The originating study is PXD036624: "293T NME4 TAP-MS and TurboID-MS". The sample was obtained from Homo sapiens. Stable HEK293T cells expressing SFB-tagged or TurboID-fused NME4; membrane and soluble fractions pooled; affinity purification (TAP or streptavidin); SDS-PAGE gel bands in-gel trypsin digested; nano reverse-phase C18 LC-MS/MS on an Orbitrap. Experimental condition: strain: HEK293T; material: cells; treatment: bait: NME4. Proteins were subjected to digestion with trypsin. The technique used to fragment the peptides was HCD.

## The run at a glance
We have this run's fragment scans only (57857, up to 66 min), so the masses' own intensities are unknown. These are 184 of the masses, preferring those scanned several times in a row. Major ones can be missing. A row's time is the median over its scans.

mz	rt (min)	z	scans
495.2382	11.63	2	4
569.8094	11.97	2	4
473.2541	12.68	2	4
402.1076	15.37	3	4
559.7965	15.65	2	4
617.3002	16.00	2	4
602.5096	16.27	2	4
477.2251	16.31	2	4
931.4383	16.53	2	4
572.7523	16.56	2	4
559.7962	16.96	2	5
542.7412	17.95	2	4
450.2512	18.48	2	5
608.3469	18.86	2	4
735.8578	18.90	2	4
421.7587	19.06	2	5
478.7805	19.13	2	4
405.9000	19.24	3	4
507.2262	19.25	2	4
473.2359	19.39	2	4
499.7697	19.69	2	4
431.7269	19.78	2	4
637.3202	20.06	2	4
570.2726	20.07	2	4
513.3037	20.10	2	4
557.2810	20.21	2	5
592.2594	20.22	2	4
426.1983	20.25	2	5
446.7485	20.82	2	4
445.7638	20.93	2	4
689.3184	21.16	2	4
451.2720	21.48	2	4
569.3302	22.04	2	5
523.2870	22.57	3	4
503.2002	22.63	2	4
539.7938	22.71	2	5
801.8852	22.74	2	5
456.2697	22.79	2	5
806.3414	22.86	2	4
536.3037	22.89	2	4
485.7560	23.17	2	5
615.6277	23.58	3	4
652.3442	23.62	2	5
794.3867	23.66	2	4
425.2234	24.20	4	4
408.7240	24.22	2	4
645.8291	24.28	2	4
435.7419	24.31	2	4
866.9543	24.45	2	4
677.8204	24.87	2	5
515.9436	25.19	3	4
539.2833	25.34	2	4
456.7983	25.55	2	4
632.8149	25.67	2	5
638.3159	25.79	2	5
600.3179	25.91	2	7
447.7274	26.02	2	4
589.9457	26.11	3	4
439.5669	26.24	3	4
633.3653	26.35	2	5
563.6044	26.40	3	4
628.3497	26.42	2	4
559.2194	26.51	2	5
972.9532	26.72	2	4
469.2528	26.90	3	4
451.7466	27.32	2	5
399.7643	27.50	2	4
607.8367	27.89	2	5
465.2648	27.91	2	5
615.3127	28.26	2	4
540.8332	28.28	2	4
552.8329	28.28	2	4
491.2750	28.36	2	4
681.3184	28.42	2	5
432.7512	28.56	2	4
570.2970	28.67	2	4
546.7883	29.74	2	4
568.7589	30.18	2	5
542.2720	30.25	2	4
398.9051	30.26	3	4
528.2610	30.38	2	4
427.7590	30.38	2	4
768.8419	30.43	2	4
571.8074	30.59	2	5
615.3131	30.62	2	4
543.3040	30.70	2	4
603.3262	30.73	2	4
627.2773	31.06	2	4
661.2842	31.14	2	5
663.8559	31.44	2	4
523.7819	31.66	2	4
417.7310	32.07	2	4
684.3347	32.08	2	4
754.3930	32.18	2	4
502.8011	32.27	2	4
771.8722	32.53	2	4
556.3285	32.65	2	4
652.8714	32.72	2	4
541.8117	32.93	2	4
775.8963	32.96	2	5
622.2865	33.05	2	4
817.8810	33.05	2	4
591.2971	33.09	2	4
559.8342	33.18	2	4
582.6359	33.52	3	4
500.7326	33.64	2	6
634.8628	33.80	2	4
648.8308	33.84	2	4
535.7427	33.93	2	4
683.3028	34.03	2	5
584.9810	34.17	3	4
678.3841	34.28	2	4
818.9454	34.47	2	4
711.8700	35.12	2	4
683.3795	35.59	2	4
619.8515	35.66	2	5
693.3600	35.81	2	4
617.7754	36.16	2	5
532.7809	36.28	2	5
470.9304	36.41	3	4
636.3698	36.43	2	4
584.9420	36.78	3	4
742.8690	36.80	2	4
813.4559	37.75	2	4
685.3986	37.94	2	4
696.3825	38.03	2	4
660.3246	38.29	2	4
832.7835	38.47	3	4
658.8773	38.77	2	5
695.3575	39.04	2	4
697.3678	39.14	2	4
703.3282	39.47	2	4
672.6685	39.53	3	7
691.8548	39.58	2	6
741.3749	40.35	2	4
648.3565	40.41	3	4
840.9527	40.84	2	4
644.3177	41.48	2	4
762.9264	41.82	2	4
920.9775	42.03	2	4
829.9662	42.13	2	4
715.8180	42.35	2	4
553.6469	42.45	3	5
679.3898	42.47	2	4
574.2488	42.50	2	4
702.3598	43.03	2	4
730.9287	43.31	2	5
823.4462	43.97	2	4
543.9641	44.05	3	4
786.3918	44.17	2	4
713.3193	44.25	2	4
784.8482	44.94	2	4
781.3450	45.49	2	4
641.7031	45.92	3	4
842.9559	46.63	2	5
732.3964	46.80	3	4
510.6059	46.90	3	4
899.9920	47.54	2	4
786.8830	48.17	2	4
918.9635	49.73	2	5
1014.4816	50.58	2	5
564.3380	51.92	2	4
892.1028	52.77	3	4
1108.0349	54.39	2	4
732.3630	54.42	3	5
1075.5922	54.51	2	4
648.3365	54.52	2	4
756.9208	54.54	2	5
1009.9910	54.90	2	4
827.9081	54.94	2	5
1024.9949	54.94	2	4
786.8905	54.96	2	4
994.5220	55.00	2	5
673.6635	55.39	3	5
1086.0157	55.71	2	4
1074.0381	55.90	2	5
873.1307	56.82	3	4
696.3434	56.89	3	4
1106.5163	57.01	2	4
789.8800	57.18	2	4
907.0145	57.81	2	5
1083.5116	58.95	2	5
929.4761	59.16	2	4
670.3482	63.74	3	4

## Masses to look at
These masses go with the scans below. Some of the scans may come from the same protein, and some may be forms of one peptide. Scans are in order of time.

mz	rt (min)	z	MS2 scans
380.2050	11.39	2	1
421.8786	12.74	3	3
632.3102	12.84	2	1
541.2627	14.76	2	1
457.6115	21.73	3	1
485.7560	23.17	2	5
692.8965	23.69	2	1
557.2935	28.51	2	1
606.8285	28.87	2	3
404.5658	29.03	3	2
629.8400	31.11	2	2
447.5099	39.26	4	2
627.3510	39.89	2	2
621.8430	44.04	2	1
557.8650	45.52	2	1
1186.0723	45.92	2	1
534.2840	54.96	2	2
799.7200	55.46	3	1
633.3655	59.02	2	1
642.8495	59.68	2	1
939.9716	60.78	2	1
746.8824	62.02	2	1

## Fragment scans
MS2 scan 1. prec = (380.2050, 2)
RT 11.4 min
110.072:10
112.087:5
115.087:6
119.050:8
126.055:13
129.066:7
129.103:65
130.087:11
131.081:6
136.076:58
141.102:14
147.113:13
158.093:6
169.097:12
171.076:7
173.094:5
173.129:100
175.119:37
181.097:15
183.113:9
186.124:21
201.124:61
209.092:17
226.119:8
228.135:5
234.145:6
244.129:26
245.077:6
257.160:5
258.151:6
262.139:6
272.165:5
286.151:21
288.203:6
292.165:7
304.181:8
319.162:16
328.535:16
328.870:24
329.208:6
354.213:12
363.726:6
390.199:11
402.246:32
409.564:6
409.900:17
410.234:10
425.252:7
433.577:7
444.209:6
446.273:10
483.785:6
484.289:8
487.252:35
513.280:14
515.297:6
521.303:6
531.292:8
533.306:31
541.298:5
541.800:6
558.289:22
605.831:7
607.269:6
Ion assignments:
- y1, 175.119
- y2, 288.203
- y4, 446.273
- y5, 533.306
- y1-NH3, 158.093
- y5-H2O, 515.297
- y5-H2O²⁺, 258.151
- b2-H2O, 209.092
- immonium R-NH3, 112.087
Shortlist:
1. EPSGTLR (prob. 0.85)

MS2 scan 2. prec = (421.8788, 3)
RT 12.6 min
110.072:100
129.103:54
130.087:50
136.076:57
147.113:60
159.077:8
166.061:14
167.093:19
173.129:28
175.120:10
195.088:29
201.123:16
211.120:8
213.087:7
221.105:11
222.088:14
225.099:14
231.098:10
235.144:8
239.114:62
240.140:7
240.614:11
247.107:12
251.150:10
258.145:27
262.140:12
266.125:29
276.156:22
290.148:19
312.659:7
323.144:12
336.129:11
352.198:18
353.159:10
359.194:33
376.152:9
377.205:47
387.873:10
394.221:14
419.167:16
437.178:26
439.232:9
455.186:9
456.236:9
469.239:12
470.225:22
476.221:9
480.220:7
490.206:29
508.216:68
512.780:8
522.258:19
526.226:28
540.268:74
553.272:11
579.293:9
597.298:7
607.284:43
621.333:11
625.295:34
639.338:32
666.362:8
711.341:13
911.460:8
Ion assignments:
- y1, 147.113
- y2, 276.156
- y3, 377.205
- y4, 540.268
- y5, 639.338
- b4, 455.186
- b5, 526.226
- b6, 625.295
- y1-H2O, 129.103
- y1-NH3, 130.087
- y2-H2O, 258.145
- y3-H2O, 359.194
- y4-H2O, 522.258
- b3-H2O, 336.129
- b4-H2O, 437.178
- b5-H2O, 508.216
- b6-H2O, 607.284
- a6, 597.298
- int HT-CO, 211.120
- int TE-H2O, 213.087
- int HT-H2O, 221.105
- int SH, 225.099
- int TE, 231.098
- int HT, 239.114
- immonium H, 110.072
- immonium Y, 136.076
Shortlist:
1. ESHTAVVYTEK (prob. 0.99)

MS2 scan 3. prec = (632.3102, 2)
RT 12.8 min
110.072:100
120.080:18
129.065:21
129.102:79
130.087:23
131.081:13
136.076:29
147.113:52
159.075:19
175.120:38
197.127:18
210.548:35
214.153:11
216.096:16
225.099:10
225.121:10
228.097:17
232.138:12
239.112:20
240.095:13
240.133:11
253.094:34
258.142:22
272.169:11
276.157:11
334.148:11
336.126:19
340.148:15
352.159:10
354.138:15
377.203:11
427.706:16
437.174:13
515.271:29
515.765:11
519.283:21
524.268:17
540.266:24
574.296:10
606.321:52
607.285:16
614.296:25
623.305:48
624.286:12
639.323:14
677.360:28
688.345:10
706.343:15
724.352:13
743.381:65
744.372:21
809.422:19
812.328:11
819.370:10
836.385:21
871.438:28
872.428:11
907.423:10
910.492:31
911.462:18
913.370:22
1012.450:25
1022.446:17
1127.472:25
The same neutral mass as scan 2, at another charge and at about the same time. Recurring here: scan 2's y1, y2, y3, y4 and y5.
Ion assignments:
- y1, 147.113
- y2, 276.157
- y3, 377.203
- y4, 540.266
- y5, 639.323
- y8, 910.492
- y9²⁺, 524.268
- b3, 354.138
- b7, 724.352
- y1-H2O, 129.102
- y1-NH3, 130.087
- y2-H2O, 258.142
- y9-H2O²⁺, 515.271
- y9-NH3²⁺, 515.765
- b3-H2O, 336.126
- b4-H2O, 437.174
- b6-H2O, 607.285
- b7-H2O, 706.343
- precursor-H2O²⁺, 623.305
- immonium H, 110.072
- immonium Y, 136.076
Shortlist:
1. ESHTAVVYTEK (prob. 0.90)

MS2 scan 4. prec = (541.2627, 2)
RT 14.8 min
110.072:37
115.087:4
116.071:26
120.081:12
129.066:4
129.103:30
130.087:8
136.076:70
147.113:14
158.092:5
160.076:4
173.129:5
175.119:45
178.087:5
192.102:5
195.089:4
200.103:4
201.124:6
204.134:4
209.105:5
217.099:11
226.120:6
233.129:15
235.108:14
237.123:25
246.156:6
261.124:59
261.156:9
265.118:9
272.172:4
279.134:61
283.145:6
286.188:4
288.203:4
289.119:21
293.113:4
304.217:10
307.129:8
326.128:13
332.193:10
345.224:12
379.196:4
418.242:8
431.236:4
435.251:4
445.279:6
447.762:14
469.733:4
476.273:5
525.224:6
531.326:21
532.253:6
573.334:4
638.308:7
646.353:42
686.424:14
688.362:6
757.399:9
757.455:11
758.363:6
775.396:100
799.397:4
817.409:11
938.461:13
Ion assignments:
- y1, 175.119
- y3, 418.242
- y4, 531.326
- y5, 646.353
- y6, 775.396
- y7, 938.461
- y7²⁺, 469.733
- b2, 307.129
- y1-NH3, 158.092
- y2-NH3, 286.188
- y6-NH3, 758.363
- y6-H2O²⁺, 379.196
- b2-H2O, 289.119
- a1, 116.071
- a2, 279.134
- precursor-H2O²⁺, 532.253
- int YE-CO, 265.118
- int YE, 293.113
- immonium Y, 136.076
Shortlist:
1. (ac)-TYEDIDKR (prob. 0.85)

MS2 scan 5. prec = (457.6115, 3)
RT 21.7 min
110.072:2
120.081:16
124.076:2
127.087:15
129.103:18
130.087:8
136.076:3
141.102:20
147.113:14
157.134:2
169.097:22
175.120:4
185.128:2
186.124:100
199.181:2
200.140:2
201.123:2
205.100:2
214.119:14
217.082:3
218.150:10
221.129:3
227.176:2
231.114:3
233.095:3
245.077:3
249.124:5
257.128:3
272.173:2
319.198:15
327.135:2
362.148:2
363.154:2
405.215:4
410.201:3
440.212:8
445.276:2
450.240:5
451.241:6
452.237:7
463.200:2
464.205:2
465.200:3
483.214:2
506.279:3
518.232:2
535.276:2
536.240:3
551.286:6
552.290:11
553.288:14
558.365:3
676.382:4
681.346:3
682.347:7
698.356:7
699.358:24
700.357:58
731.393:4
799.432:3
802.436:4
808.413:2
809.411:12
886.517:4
Ion assignments:
- y1, 175.120
- y4, 506.279
- y6, 676.382
- y8, 886.517
Shortlist:
1. KEVKPLGLTVMR (prob. 0.75)
Apparently also in the isolation window: NVFTMTAK/2 at m/z 456.24, with y1 147.113, b2 214.119, y2 218.150, y3 319.198, y4 450.240, y5 551.286, y6 698.356

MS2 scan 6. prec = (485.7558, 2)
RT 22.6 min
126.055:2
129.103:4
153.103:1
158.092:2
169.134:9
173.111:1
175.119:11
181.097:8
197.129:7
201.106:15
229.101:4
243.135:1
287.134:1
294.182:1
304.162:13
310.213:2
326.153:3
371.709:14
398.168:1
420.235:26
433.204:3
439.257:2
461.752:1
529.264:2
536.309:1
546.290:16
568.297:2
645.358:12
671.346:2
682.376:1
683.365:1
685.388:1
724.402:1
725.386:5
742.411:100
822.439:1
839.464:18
Ion assignments:
- y1, 175.119
- y2, 304.162
- y3, 433.204
- y4, 546.290
- y5, 645.358
- y6, 742.411
- y6²⁺, 371.709
- y7, 839.464
- y7²⁺, 420.235
- b2, 229.101
- b3, 326.153
- y1-NH3, 158.092
- y2-NH3, 287.134
- y4-NH3, 529.264
- y6-H2O, 724.402
- y6-NH3, 725.386
- y7-NH3, 822.439
- a2, 201.106
- int PV-CO, 169.134
- int PV, 197.129
- int LE, 243.135
- int PPV, 294.182
- int PVL, 310.213
- int PVLE, 439.257
- int PPVLE, 536.309
- int PVLEE, 568.297
Shortlist:
1. MPPVLEER (prob. 0.99)

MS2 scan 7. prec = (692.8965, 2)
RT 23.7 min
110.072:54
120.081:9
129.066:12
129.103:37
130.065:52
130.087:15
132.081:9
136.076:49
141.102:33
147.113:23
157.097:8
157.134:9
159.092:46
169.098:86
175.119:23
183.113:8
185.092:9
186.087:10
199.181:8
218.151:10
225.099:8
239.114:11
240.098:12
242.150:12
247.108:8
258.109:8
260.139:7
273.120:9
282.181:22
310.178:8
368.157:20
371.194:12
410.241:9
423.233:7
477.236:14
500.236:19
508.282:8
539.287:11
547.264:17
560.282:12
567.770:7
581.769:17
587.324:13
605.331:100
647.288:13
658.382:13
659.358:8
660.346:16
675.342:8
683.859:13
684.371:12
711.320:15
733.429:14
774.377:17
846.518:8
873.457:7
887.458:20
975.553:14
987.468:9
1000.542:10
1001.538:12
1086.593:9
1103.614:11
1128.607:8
Ion assignments:
- y1, 147.113
- y2, 310.178
- y4, 508.282
- y5, 605.331
- y6, 733.429
- y7, 846.518
- y8, 975.553
- y9, 1103.614
- b2, 169.098
- b3, 282.181
- b4, 410.241
- b5, 539.287
- y1-H2O, 129.103
- y1-NH3, 130.087
- y5-H2O, 587.324
- y9-NH3, 1086.593
- a2, 141.102
- int IQE, 371.194
- immonium Y, 136.076
Shortlist:
1. PAIQELKPPTYK (prob. 0.99)

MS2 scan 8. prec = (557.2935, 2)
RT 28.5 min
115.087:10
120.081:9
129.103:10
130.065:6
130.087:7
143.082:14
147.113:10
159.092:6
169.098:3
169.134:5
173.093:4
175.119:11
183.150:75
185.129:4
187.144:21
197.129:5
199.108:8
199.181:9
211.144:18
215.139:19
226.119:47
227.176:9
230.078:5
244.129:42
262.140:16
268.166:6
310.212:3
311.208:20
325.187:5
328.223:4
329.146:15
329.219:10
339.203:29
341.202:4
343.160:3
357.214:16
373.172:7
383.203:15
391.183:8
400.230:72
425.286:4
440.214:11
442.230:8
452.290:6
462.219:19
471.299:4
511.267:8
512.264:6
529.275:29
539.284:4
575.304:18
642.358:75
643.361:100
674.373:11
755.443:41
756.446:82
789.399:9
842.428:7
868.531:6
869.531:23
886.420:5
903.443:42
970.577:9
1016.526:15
Ion assignments:
- y1, 147.113
- y2, 262.140
- y3, 391.183
- y4, 462.219
- y5, 575.304
- y6, 674.373
- y7, 789.399
- y8, 903.443
- y9, 1016.526
- b2, 211.144
- b3, 325.187
- b4, 440.214
- b5, 539.284
- y1-H2O, 129.103
- y1-NH3, 130.087
- y2-H2O, 244.129
- y3-H2O, 373.172
- y8-NH3, 886.420
- a2, 183.150
- int NDV, 329.146
- int IND, 343.160
- int INDV, 442.230
Shortlist:
1. PINDVLAEDK (prob. 0.99)

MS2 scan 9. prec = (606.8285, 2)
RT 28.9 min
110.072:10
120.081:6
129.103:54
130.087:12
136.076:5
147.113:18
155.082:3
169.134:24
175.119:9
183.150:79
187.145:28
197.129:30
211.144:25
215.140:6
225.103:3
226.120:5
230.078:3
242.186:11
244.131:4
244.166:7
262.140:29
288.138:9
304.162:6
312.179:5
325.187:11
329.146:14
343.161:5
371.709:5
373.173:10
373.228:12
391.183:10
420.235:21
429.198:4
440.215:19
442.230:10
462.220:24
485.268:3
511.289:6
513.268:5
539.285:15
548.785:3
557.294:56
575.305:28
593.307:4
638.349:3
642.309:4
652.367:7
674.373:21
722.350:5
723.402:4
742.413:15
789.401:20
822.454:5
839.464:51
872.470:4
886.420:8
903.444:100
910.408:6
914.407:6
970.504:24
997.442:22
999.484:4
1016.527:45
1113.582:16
Against scan 8, the neutral mass is about 99.07 Da heavier. Shared peaks include scan 8's y2, y3, y4, y5, y6, y7, y8 and y9. Shifted by that mass: scan 8's b4 to 539.285 (b5 here), b5 to 638.349 (b6 here).
Ion assignments:
- y1, 147.113
- y2, 262.140
- y3, 391.183
- y4, 462.220
- y5, 575.305
- y6, 674.373
- y7, 789.401
- y8, 903.444
- y9, 1016.527
- y10, 1113.582
- y10²⁺, 557.294
- b2, 197.129
- b5, 539.285
- b6, 638.349
- y1-H2O, 129.103
- y1-NH3, 130.087
- y2-H2O, 244.131
- y3-H2O, 373.173
- y8-NH3, 886.420
- y10-NH3²⁺, 548.785
- a2, 169.134
- a5, 511.289
- int PI-CO, 183.150
- int PI, 211.144
- int ND, 230.078
- int PIN, 325.187
- int NDV, 329.146
- int IND, 343.161
- int LAED, 429.198
- int PIND, 440.215
- int INDV, 442.230
- int PINDVL, 652.367
Shortlist:
1. VPINDVLAEDK (prob. 0.99)
Apparently also in the isolation window: LKMPPVLEER/2 at m/z 606.35, with y1 175.119, b2 242.186, y2 304.162, b3 373.228, y6 742.413, y7 839.464, y8 970.504

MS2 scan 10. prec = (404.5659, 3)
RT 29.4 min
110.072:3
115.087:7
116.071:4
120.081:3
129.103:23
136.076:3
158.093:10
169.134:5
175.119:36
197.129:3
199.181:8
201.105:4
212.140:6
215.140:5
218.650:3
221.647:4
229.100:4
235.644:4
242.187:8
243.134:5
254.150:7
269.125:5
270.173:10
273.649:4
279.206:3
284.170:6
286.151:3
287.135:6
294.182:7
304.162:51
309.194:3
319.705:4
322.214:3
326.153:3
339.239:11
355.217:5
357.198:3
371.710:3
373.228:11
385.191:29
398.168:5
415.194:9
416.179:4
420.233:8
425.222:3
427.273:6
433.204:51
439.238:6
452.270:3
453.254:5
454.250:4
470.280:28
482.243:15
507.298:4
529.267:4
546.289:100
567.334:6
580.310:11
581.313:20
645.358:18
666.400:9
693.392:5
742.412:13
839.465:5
Compared with scan 6, this peptide measures about 241.18 Da heavier. The peaks in common include scan 6's y2, y3, y4, y5, y6, y6²⁺, y7 and y7²⁺. Shifted by that mass: that scan's b2 to 470.280 (b4 here), b3 to 567.334 (b5 here).
Ion assignments:
- y1, 175.119
- y2, 304.162
- y3, 433.204
- y4, 546.289
- y4²⁺, 273.649
- y5, 645.358
- y6, 742.412
- y6²⁺, 371.710
- y7, 839.465
- y7²⁺, 420.233
- b2, 242.187
- b3, 373.228
- b4, 470.280
- b4²⁺, 235.644
- b5, 567.334
- b5²⁺, 284.170
- b6, 666.400
- y1-NH3, 158.093
- y2-H2O, 286.151
- y2-NH3, 287.135
- y3-H2O, 415.194
- y3-NH3, 416.179
- y4-NH3, 529.267
- b3-H2O, 355.217
- b4-H2O, 452.270
- b4-NH3, 453.254
- int PV-CO, 169.134
- int PV, 197.129
- int MP-CO, 201.105
- int LE-CO, 215.140
- int MP, 229.100
- int LE, 243.134
- int PPV, 294.182
- int MPP, 326.153
- int KMP, 357.198
- int MPPV, 425.222
- int KMPP, 454.250
Shortlist:
1. LKMPPVLEER (prob. 0.98)

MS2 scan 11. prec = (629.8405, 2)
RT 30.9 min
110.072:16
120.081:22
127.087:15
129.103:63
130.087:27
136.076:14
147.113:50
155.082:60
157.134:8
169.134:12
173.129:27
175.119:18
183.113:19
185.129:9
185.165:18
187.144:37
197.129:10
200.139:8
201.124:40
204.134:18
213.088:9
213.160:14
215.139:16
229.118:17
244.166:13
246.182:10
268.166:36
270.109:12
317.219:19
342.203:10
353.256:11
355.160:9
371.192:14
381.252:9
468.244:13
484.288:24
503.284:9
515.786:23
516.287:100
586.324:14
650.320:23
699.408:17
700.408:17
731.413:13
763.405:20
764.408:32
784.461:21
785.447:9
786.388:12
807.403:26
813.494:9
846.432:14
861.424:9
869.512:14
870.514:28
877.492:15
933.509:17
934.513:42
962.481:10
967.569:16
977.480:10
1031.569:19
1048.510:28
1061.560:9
Ion assignments:
- y1, 147.113
- y2, 246.182
- y4, 503.284
- y5, 650.320
- y6, 763.405
- y8, 933.509
- y9²⁺, 515.786
- b2, 229.118
- y1-H2O, 129.103
- y1-NH3, 130.087
- y5-CH4SO, 586.324
- y6-CH4SO, 699.408
- y8-CH4SO, 869.512
- a2, 201.124
Shortlist:
1. LDPGLIM(ox)EQVK (prob. 0.99)

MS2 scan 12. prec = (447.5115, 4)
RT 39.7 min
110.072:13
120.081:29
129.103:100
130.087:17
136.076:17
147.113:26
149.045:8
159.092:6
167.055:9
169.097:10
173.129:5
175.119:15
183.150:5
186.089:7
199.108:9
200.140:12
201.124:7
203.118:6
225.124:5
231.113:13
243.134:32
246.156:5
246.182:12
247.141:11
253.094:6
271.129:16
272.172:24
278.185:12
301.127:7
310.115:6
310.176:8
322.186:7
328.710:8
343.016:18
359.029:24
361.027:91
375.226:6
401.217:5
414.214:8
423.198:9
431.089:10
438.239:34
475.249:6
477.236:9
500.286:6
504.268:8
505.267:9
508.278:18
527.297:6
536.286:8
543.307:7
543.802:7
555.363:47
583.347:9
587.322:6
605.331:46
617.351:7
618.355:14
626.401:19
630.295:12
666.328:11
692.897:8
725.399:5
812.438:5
Ion assignments:
- y1, 147.113
- y2, 310.176
- y4, 508.278
- y5, 605.331
- y12²⁺, 692.897
- b4, 500.286
- y1-H2O, 129.103
- y1-NH3, 130.087
- y5-H2O, 587.322
- y9-H2O²⁺, 543.307
- b14-NH3²⁺, 812.438
- immonium F, 120.081
- immonium Y, 136.076
Shortlist:
1. (+26)-TFKPAIQELKPPTYK (prob. 0.35)

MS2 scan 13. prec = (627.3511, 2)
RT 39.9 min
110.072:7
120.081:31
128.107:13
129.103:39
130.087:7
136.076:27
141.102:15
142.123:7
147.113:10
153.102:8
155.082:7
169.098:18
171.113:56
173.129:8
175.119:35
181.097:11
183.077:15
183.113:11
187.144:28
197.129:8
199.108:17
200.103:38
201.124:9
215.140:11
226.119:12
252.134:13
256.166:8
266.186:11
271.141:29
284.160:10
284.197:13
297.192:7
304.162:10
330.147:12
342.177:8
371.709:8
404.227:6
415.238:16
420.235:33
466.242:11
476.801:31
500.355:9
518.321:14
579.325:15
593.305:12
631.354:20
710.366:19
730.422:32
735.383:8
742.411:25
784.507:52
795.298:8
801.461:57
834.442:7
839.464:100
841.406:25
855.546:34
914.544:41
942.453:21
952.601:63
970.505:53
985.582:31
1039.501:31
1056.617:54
Relative to scan 10, this peptide measures about 42.01 Da heavier. Shared peaks include that scan's y1, y2, y6, y6²⁺, y7 and y7²⁺. Shifted by that mass: that scan's b2 to 284.197, b3 to 415.238.
Ion assignments:
- y1, 175.119
- y2, 304.162
- y6, 742.411
- y6²⁺, 371.709
- y7, 839.464
- y7²⁺, 420.235
- y8, 970.505
- b2, 284.197
- b3, 415.238
- b2-H2O, 266.186
- a1, 128.107
Shortlist:
1. (ac)-LKMPPVLEER (prob. 0.85)

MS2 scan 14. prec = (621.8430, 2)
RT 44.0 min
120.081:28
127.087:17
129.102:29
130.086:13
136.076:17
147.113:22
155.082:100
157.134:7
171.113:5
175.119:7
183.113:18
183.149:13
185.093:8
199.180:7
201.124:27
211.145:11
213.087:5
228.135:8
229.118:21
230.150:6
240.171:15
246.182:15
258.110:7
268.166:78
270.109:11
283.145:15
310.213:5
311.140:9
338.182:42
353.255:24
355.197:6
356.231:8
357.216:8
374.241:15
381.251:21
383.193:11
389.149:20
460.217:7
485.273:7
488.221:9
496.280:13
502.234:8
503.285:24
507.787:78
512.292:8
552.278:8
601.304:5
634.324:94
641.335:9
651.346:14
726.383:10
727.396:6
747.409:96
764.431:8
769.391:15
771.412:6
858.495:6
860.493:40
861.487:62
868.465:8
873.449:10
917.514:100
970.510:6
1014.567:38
Against scan 11, this peptide measures about 16.00 Da lighter. The peaks in common include scan 11's b2, y1, y2 and y4. Shifted by that mass, divided by the ion's charge: that scan's y5 to 634.324, y6 to 747.409, y8 to 917.514, y9²⁺ to 507.787.
Ion assignments:
- y1, 147.113
- y2, 246.182
- y3, 374.241
- y4, 503.285
- y5, 634.324
- y6, 747.409
- y7, 860.493
- y8, 917.514
- y9, 1014.567
- y9²⁺, 507.787
- b2, 229.118
- b4, 383.193
- b5, 496.280
- y1-H2O, 129.102
- y1-NH3, 130.086
- y3-H2O, 356.231
- y3-NH3, 357.216
- y4-H2O, 485.273
- a2, 201.124
- a4, 355.197
- int PG-CO, 127.087
- int PG, 155.082
- int GL, 171.113
- int DP-CO, 185.093
- int DP, 213.087
- int QV, 228.135
- int EQ, 258.110
- int PGL, 268.166
- int DPG, 270.109
- int PGLI, 381.251
- int MEQ, 389.149
- int MEQV, 488.221
- int IMEQ, 502.234
- int PGLIM, 512.292
- int PGLIME, 641.335
Shortlist:
1. LDPGLIMEQVK (prob. 0.99)

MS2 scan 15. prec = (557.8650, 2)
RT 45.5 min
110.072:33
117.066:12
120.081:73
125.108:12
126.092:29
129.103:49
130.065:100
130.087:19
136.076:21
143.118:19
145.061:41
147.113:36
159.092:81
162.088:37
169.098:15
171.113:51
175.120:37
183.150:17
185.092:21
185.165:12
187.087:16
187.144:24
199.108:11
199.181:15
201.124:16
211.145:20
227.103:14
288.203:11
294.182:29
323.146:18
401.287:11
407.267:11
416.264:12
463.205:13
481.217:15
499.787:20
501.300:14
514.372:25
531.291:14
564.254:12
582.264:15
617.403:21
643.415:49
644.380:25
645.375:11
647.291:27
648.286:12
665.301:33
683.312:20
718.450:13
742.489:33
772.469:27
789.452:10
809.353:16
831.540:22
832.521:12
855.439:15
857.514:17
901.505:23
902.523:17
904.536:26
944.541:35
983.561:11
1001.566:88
Ion assignments:
- y1, 147.113
- y2, 294.182
- y3, 407.267
- y5, 617.403
- y6, 718.450
- y7, 831.540
- b1, 171.113
- y1-H2O, 129.103
- y1-NH3, 130.087
- a1, 143.118
- immonium F, 120.081
Shortlist:
1. (ac)-KILTPIIFK (prob. 0.85)

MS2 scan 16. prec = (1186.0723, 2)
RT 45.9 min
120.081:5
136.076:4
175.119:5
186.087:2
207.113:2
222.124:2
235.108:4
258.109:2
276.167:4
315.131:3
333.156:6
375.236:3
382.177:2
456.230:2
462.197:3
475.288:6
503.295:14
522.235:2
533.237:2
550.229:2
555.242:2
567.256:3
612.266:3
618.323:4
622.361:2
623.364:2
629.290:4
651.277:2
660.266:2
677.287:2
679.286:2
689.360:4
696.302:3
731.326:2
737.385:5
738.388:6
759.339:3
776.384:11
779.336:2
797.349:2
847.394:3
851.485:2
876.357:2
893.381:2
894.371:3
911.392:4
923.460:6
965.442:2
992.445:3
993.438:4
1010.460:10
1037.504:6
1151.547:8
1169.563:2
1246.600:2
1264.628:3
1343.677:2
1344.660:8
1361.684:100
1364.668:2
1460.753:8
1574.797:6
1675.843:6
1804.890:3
Ion assignments:
- y1, 175.119
- y2, 276.167
- y3, 375.236
- y4, 503.295
- y5, 618.323
- y6, 689.360
- y8, 923.460
- y9, 1037.504
- y10, 1151.547
- y11, 1264.628
- y12, 1361.684
- y13, 1460.753
- y14, 1574.797
- y15, 1675.843
- y16, 1804.890
- b2, 235.108
- b3, 382.177
- b5, 567.256
- b6, 696.302
- b7, 797.349
- b8, 911.392
- b9, 1010.460
- y12-H2O, 1343.677
- y12-NH3, 1344.660
- b5-NH3, 550.229
- b7-H2O, 779.336
- b8-H2O, 893.381
- b8-NH3, 894.371
- b9-H2O, 992.445
- b9-NH3, 993.438
- a2, 207.113
- int GQ, 186.087
- int QE, 258.109
- int GQE, 315.131
- int FGQ, 333.156
- int FGQE, 462.197
- immonium F, 120.081
- immonium Y, 136.076
Shortlist:
1. YAFGQETNVPLNNFSADQVTR (prob. 0.99)

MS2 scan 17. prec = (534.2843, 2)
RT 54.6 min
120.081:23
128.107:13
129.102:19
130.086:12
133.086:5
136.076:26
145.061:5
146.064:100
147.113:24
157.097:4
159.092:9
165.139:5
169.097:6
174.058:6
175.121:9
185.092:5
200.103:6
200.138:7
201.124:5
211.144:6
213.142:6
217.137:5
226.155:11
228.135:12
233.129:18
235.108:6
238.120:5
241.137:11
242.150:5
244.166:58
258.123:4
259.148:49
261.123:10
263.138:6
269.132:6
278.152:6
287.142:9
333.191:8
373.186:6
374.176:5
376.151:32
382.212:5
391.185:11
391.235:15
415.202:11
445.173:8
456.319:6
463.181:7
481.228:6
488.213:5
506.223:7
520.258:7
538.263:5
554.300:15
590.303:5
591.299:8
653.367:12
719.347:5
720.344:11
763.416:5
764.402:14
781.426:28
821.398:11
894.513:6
Ion assignments:
- y1, 147.113
- y2, 244.166
- y3, 391.235
- y4, 554.300
- y5, 653.367
- y6, 781.426
- y7, 894.513
- b1, 174.058
- b2, 287.142
- b3, 415.202
- y1-H2O, 129.102
- y1-NH3, 130.086
- y2-H2O, 226.155
- y6-NH3, 764.402
- b2-H2O, 269.132
- a1, 146.064
- a2, 259.148
- int QV-CO, 200.138
- int QV, 228.135
- int IQ, 242.150
- int VY, 263.138
- int QVYF, 538.263
- immonium F, 120.081
- immonium Y, 136.076
Shortlist:
1. (ac)-MIQVYFPK (prob. 0.85)

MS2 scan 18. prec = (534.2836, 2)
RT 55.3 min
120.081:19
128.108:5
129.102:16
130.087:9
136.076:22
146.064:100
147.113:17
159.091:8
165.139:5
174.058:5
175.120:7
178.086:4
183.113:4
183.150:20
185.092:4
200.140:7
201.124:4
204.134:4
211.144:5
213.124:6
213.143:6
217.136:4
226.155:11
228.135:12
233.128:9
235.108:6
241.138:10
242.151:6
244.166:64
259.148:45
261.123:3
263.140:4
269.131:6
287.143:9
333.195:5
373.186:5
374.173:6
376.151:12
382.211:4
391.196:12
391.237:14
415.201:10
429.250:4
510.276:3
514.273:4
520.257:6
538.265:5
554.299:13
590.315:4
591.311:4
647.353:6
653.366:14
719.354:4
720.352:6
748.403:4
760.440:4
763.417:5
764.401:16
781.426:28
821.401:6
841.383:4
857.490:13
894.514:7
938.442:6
The same precursor as scan 17. Recurring here: that scan's b3, y1, y2, y3, y4, y5, y6 and y7.
Ion assignments:
- y1, 147.113
- y2, 244.166
- y3, 391.237
- y4, 554.299
- y5, 653.366
- y6, 781.426
- y7, 894.514
- b1, 174.058
- b2, 287.143
- b3, 415.201
- b4, 514.273
- y1-H2O, 129.102
- y1-NH3, 130.087
- y2-H2O, 226.155
- y6-NH3, 764.401
- b2-H2O, 269.131
- a1, 146.064
- a2, 259.148
- int QV-CO, 200.140
- int QV, 228.135
- int IQ, 242.151
- int VY, 263.140
- int QVY, 391.196
- int QVYF, 538.265
- immonium F, 120.081
- immonium Y, 136.076
Shortlist:
1. (ac)-MIQVYFPK (prob. 0.85)

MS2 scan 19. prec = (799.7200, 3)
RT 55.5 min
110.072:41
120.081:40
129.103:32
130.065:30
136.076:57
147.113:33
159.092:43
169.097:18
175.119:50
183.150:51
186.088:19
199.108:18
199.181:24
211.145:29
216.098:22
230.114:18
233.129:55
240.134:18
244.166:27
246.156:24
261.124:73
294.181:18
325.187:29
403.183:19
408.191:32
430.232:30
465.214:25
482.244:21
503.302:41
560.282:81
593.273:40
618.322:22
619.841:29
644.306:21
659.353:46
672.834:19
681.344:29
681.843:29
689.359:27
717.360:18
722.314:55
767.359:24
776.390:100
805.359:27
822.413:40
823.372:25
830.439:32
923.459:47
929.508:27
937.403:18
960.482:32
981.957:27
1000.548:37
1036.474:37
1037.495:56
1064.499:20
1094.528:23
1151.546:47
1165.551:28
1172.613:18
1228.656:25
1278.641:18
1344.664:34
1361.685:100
Compared with scan 16, this peptide measures about 26.01 Da heavier. Recurring here: scan 16's y1, y5, y6, y8, y9, y10 and y12. Shifted by that mass: that scan's b2 to 261.124, b3 to 408.191, b5 to 593.273, b6 to 722.314, b8 to 937.403.
Ion assignments:
- y1, 175.119
- y5, 618.322
- y6, 689.359
- y7, 776.390
- y8, 923.459
- y9, 1037.495
- y10, 1151.546
- y12, 1361.685
- y12²⁺, 681.344
- b2, 261.124
- b3, 408.191
- b4, 465.214
- b5, 593.273
- b6, 722.314
- b8, 937.403
- b9, 1036.474
- y12-NH3, 1344.664
- y12-NH3²⁺, 672.834
- b7-H2O, 805.359
- a2, 233.129
- int PL-CO, 183.150
- int GQ, 186.088
- int PL, 211.145
- int TN, 216.098
- int PLN, 325.187
- immonium F, 120.081
- immonium Y, 136.076
- y12²⁺ M+1, 681.843
Shortlist:
1. (+26)-YAFGQETNVPLNNFSADQVTR (prob. 0.85)

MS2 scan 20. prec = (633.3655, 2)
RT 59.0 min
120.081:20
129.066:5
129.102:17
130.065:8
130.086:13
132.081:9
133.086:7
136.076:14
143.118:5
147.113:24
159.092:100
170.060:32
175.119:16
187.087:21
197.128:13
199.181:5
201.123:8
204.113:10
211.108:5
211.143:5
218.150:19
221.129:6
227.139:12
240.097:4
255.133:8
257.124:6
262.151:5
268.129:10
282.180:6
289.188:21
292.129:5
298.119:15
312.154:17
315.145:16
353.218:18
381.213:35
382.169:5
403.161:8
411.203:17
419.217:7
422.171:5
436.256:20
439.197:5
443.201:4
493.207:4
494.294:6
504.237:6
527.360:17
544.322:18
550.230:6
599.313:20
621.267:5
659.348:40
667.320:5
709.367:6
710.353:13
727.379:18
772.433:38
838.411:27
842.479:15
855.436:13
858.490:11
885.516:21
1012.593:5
Ion assignments:
- y1, 175.119
- y4, 544.322
- y5, 659.348
- y6, 772.433
- y7, 885.516
- b2, 211.108
- b3, 268.129
- b4, 381.213
- b5, 494.294
- a4, 353.218
Shortlist:
1. ID(-h2o)GLLIDQIQR (prob. 0.85)

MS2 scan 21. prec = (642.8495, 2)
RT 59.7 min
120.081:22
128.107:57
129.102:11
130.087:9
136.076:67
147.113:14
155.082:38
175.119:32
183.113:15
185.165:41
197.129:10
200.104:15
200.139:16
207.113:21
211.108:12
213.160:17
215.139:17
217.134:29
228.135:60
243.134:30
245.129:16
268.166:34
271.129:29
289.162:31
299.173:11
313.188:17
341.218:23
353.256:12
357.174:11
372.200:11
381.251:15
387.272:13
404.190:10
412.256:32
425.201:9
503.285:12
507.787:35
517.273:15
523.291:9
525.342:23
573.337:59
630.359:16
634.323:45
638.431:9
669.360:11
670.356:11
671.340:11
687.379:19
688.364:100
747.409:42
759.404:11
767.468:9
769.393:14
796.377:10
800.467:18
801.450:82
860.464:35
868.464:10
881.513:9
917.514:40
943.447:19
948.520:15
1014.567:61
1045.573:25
Against scan 14, the neutral mass is about 42.01 Da heavier. The peaks in common include that scan's y1, y4, y5, y6, y8, y9 and y9²⁺. Shifted by that mass: that scan's b2 to 271.129, b4 to 425.201.
Ion assignments:
- y1, 147.113
- y4, 503.285
- y5, 634.323
- y6, 747.409
- y8, 917.514
- y9, 1014.567
- y9²⁺, 507.787
- b2, 271.129
- b4, 425.201
- y1-H2O, 129.102
- y1-NH3, 130.087
- a1, 128.107
- a2, 243.134
- int PGL, 268.166
- int EQV, 357.174
- int PGLI, 381.251
Shortlist:
1. (ac)-LDPGLIMEQVK (prob. 0.85)

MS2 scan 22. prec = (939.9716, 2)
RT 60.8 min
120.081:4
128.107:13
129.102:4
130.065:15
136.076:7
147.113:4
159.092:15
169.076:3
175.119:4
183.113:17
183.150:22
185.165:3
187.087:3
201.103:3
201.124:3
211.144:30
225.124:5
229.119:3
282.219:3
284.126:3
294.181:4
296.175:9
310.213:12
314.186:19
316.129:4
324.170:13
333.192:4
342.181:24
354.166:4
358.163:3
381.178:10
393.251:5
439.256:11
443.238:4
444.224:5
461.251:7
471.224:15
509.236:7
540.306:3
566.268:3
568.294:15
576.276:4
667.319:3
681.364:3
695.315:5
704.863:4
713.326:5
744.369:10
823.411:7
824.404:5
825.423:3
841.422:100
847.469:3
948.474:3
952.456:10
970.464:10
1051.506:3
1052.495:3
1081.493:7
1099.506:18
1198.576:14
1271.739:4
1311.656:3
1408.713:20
Ion assignments:
- y1, 147.113
- y2, 333.192
- y3, 461.251
- y4, 576.276
- y6, 744.369
- y7, 841.422
- y8, 970.464
- y9, 1099.506
- y10, 1198.576
- y11, 1311.656
- y12, 1408.713
- y12²⁺, 704.863
- b2, 342.181
- b3, 471.224
- b5, 681.364
- y1-H2O, 129.102
- y3-H2O, 443.238
- y3-NH3, 444.224
- y7-H2O, 823.411
- y8-H2O, 952.456
- y9-H2O, 1081.493
- b2-H2O, 324.170
- a1, 128.107
- a2, 314.186
- int PL-CO, 183.150
- int VE-CO, 201.124
- int PL, 211.144
- int VE, 229.119
- int PAD, 284.126
- int PLV, 310.213
- int WE, 316.129
- int VEE, 358.163
- int PPAD, 381.178
- int EPLV, 439.256
- int PPADQ, 509.236
- int PLVEE, 568.294
- int PPADQW, 695.315
- immonium W, 159.092
Shortlist:
1. (ac)-LWEPLVEEPPADQWK (prob. 0.85)

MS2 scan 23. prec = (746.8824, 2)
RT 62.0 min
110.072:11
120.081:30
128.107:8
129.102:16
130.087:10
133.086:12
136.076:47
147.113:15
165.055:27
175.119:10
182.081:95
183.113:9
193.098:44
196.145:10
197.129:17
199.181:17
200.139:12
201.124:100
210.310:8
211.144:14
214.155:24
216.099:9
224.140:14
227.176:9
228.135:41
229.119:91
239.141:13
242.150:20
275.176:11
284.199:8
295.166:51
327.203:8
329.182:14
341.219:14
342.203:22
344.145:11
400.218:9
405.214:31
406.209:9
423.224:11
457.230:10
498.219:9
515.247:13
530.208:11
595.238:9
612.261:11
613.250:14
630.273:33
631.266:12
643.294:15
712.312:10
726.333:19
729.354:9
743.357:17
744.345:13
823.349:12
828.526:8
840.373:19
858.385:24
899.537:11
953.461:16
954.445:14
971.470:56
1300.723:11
Ion assignments:
- y1, 182.081
- y2, 295.166
- y3, 423.224
- b2, 229.119
- b3, 342.203
- b4, 457.230
- b6, 643.294
- b7, 744.345
- b8, 858.385
- b9, 971.470
- y3-H2O, 405.214
- b7-H2O, 726.333
- b8-H2O, 840.373
- b9-H2O, 953.461
- b9-NH3, 954.445
- a2, 201.124
- int LI-CO, 199.181
- int NL-CO, 200.139
- int QL-CO, 214.155
- int TN, 216.099
- int LI, 227.176
- int NL, 228.135
- int QL, 242.150
- int NLV, 327.203
- int TNL, 329.182
- int LVQ, 341.219
- int IDD, 344.145
- int ATNL, 400.218
- immonium Y, 136.076
Shortlist:
1. DLIDDATNLVQLY (prob. 0.99)

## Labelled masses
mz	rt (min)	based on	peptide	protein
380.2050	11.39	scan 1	EPSGTLR	MRPS22
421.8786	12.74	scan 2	ESHTAVVYTEK	HCFC1
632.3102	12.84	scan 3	ESHTAVVYTEK	HCFC1
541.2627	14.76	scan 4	(ac)-TYEDIDKR	MRPS22
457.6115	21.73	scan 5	KEVKPLGLTVMR (uncertain)	PHYH, if the peptide is right
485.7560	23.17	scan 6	MPPVLEER	MRPS22
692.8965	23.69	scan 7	PAIQELKPPTYK	MRPS22
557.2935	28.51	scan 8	PINDVLAEDK	MRPS22
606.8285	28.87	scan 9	VPINDVLAEDK	MRPS22
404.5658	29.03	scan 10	LKMPPVLEER	MRPS22
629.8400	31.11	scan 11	LDPGLIM(ox)EQVK	TIMM13
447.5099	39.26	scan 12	(+26)-TFKPAIQELKPPTYK (only a guess)	MRPS22, if the peptide is right
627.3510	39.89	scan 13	(ac)-LKMPPVLEER	MRPS22
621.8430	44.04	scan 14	LDPGLIMEQVK	TIMM13
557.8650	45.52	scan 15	(ac)-KILTPIIFK	MRPS22
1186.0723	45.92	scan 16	YAFGQETNVPLNNFSADQVTR	NDUFA2
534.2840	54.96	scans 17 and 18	(ac)-MIQVYFPK	MRPS22
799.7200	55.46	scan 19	(+26)-YAFGQETNVPLNNFSADQVTR	NDUFA2
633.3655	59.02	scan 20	ID(-h2o)GLLIDQIQR	MRPS22
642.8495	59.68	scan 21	(ac)-LDPGLIMEQVK	TIMM13
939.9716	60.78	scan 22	(ac)-LWEPLVEEPPADQWK	NDUFA5
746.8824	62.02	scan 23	DLIDDATNLVQLY	MRPS22

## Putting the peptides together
- Scans 1, 4, 6, 7, 8, 9, 10, 13, 15, 17, 18, 20 and 23: 11 peptides of Small ribosomal subunit protein mS22 (MRPS22, P82650). These scans cover residues 93-104, 126-146, 176-182, 192-199, 203-211, 249-256 and 281-304 of its 360 residues. Scan 12 may belong here too.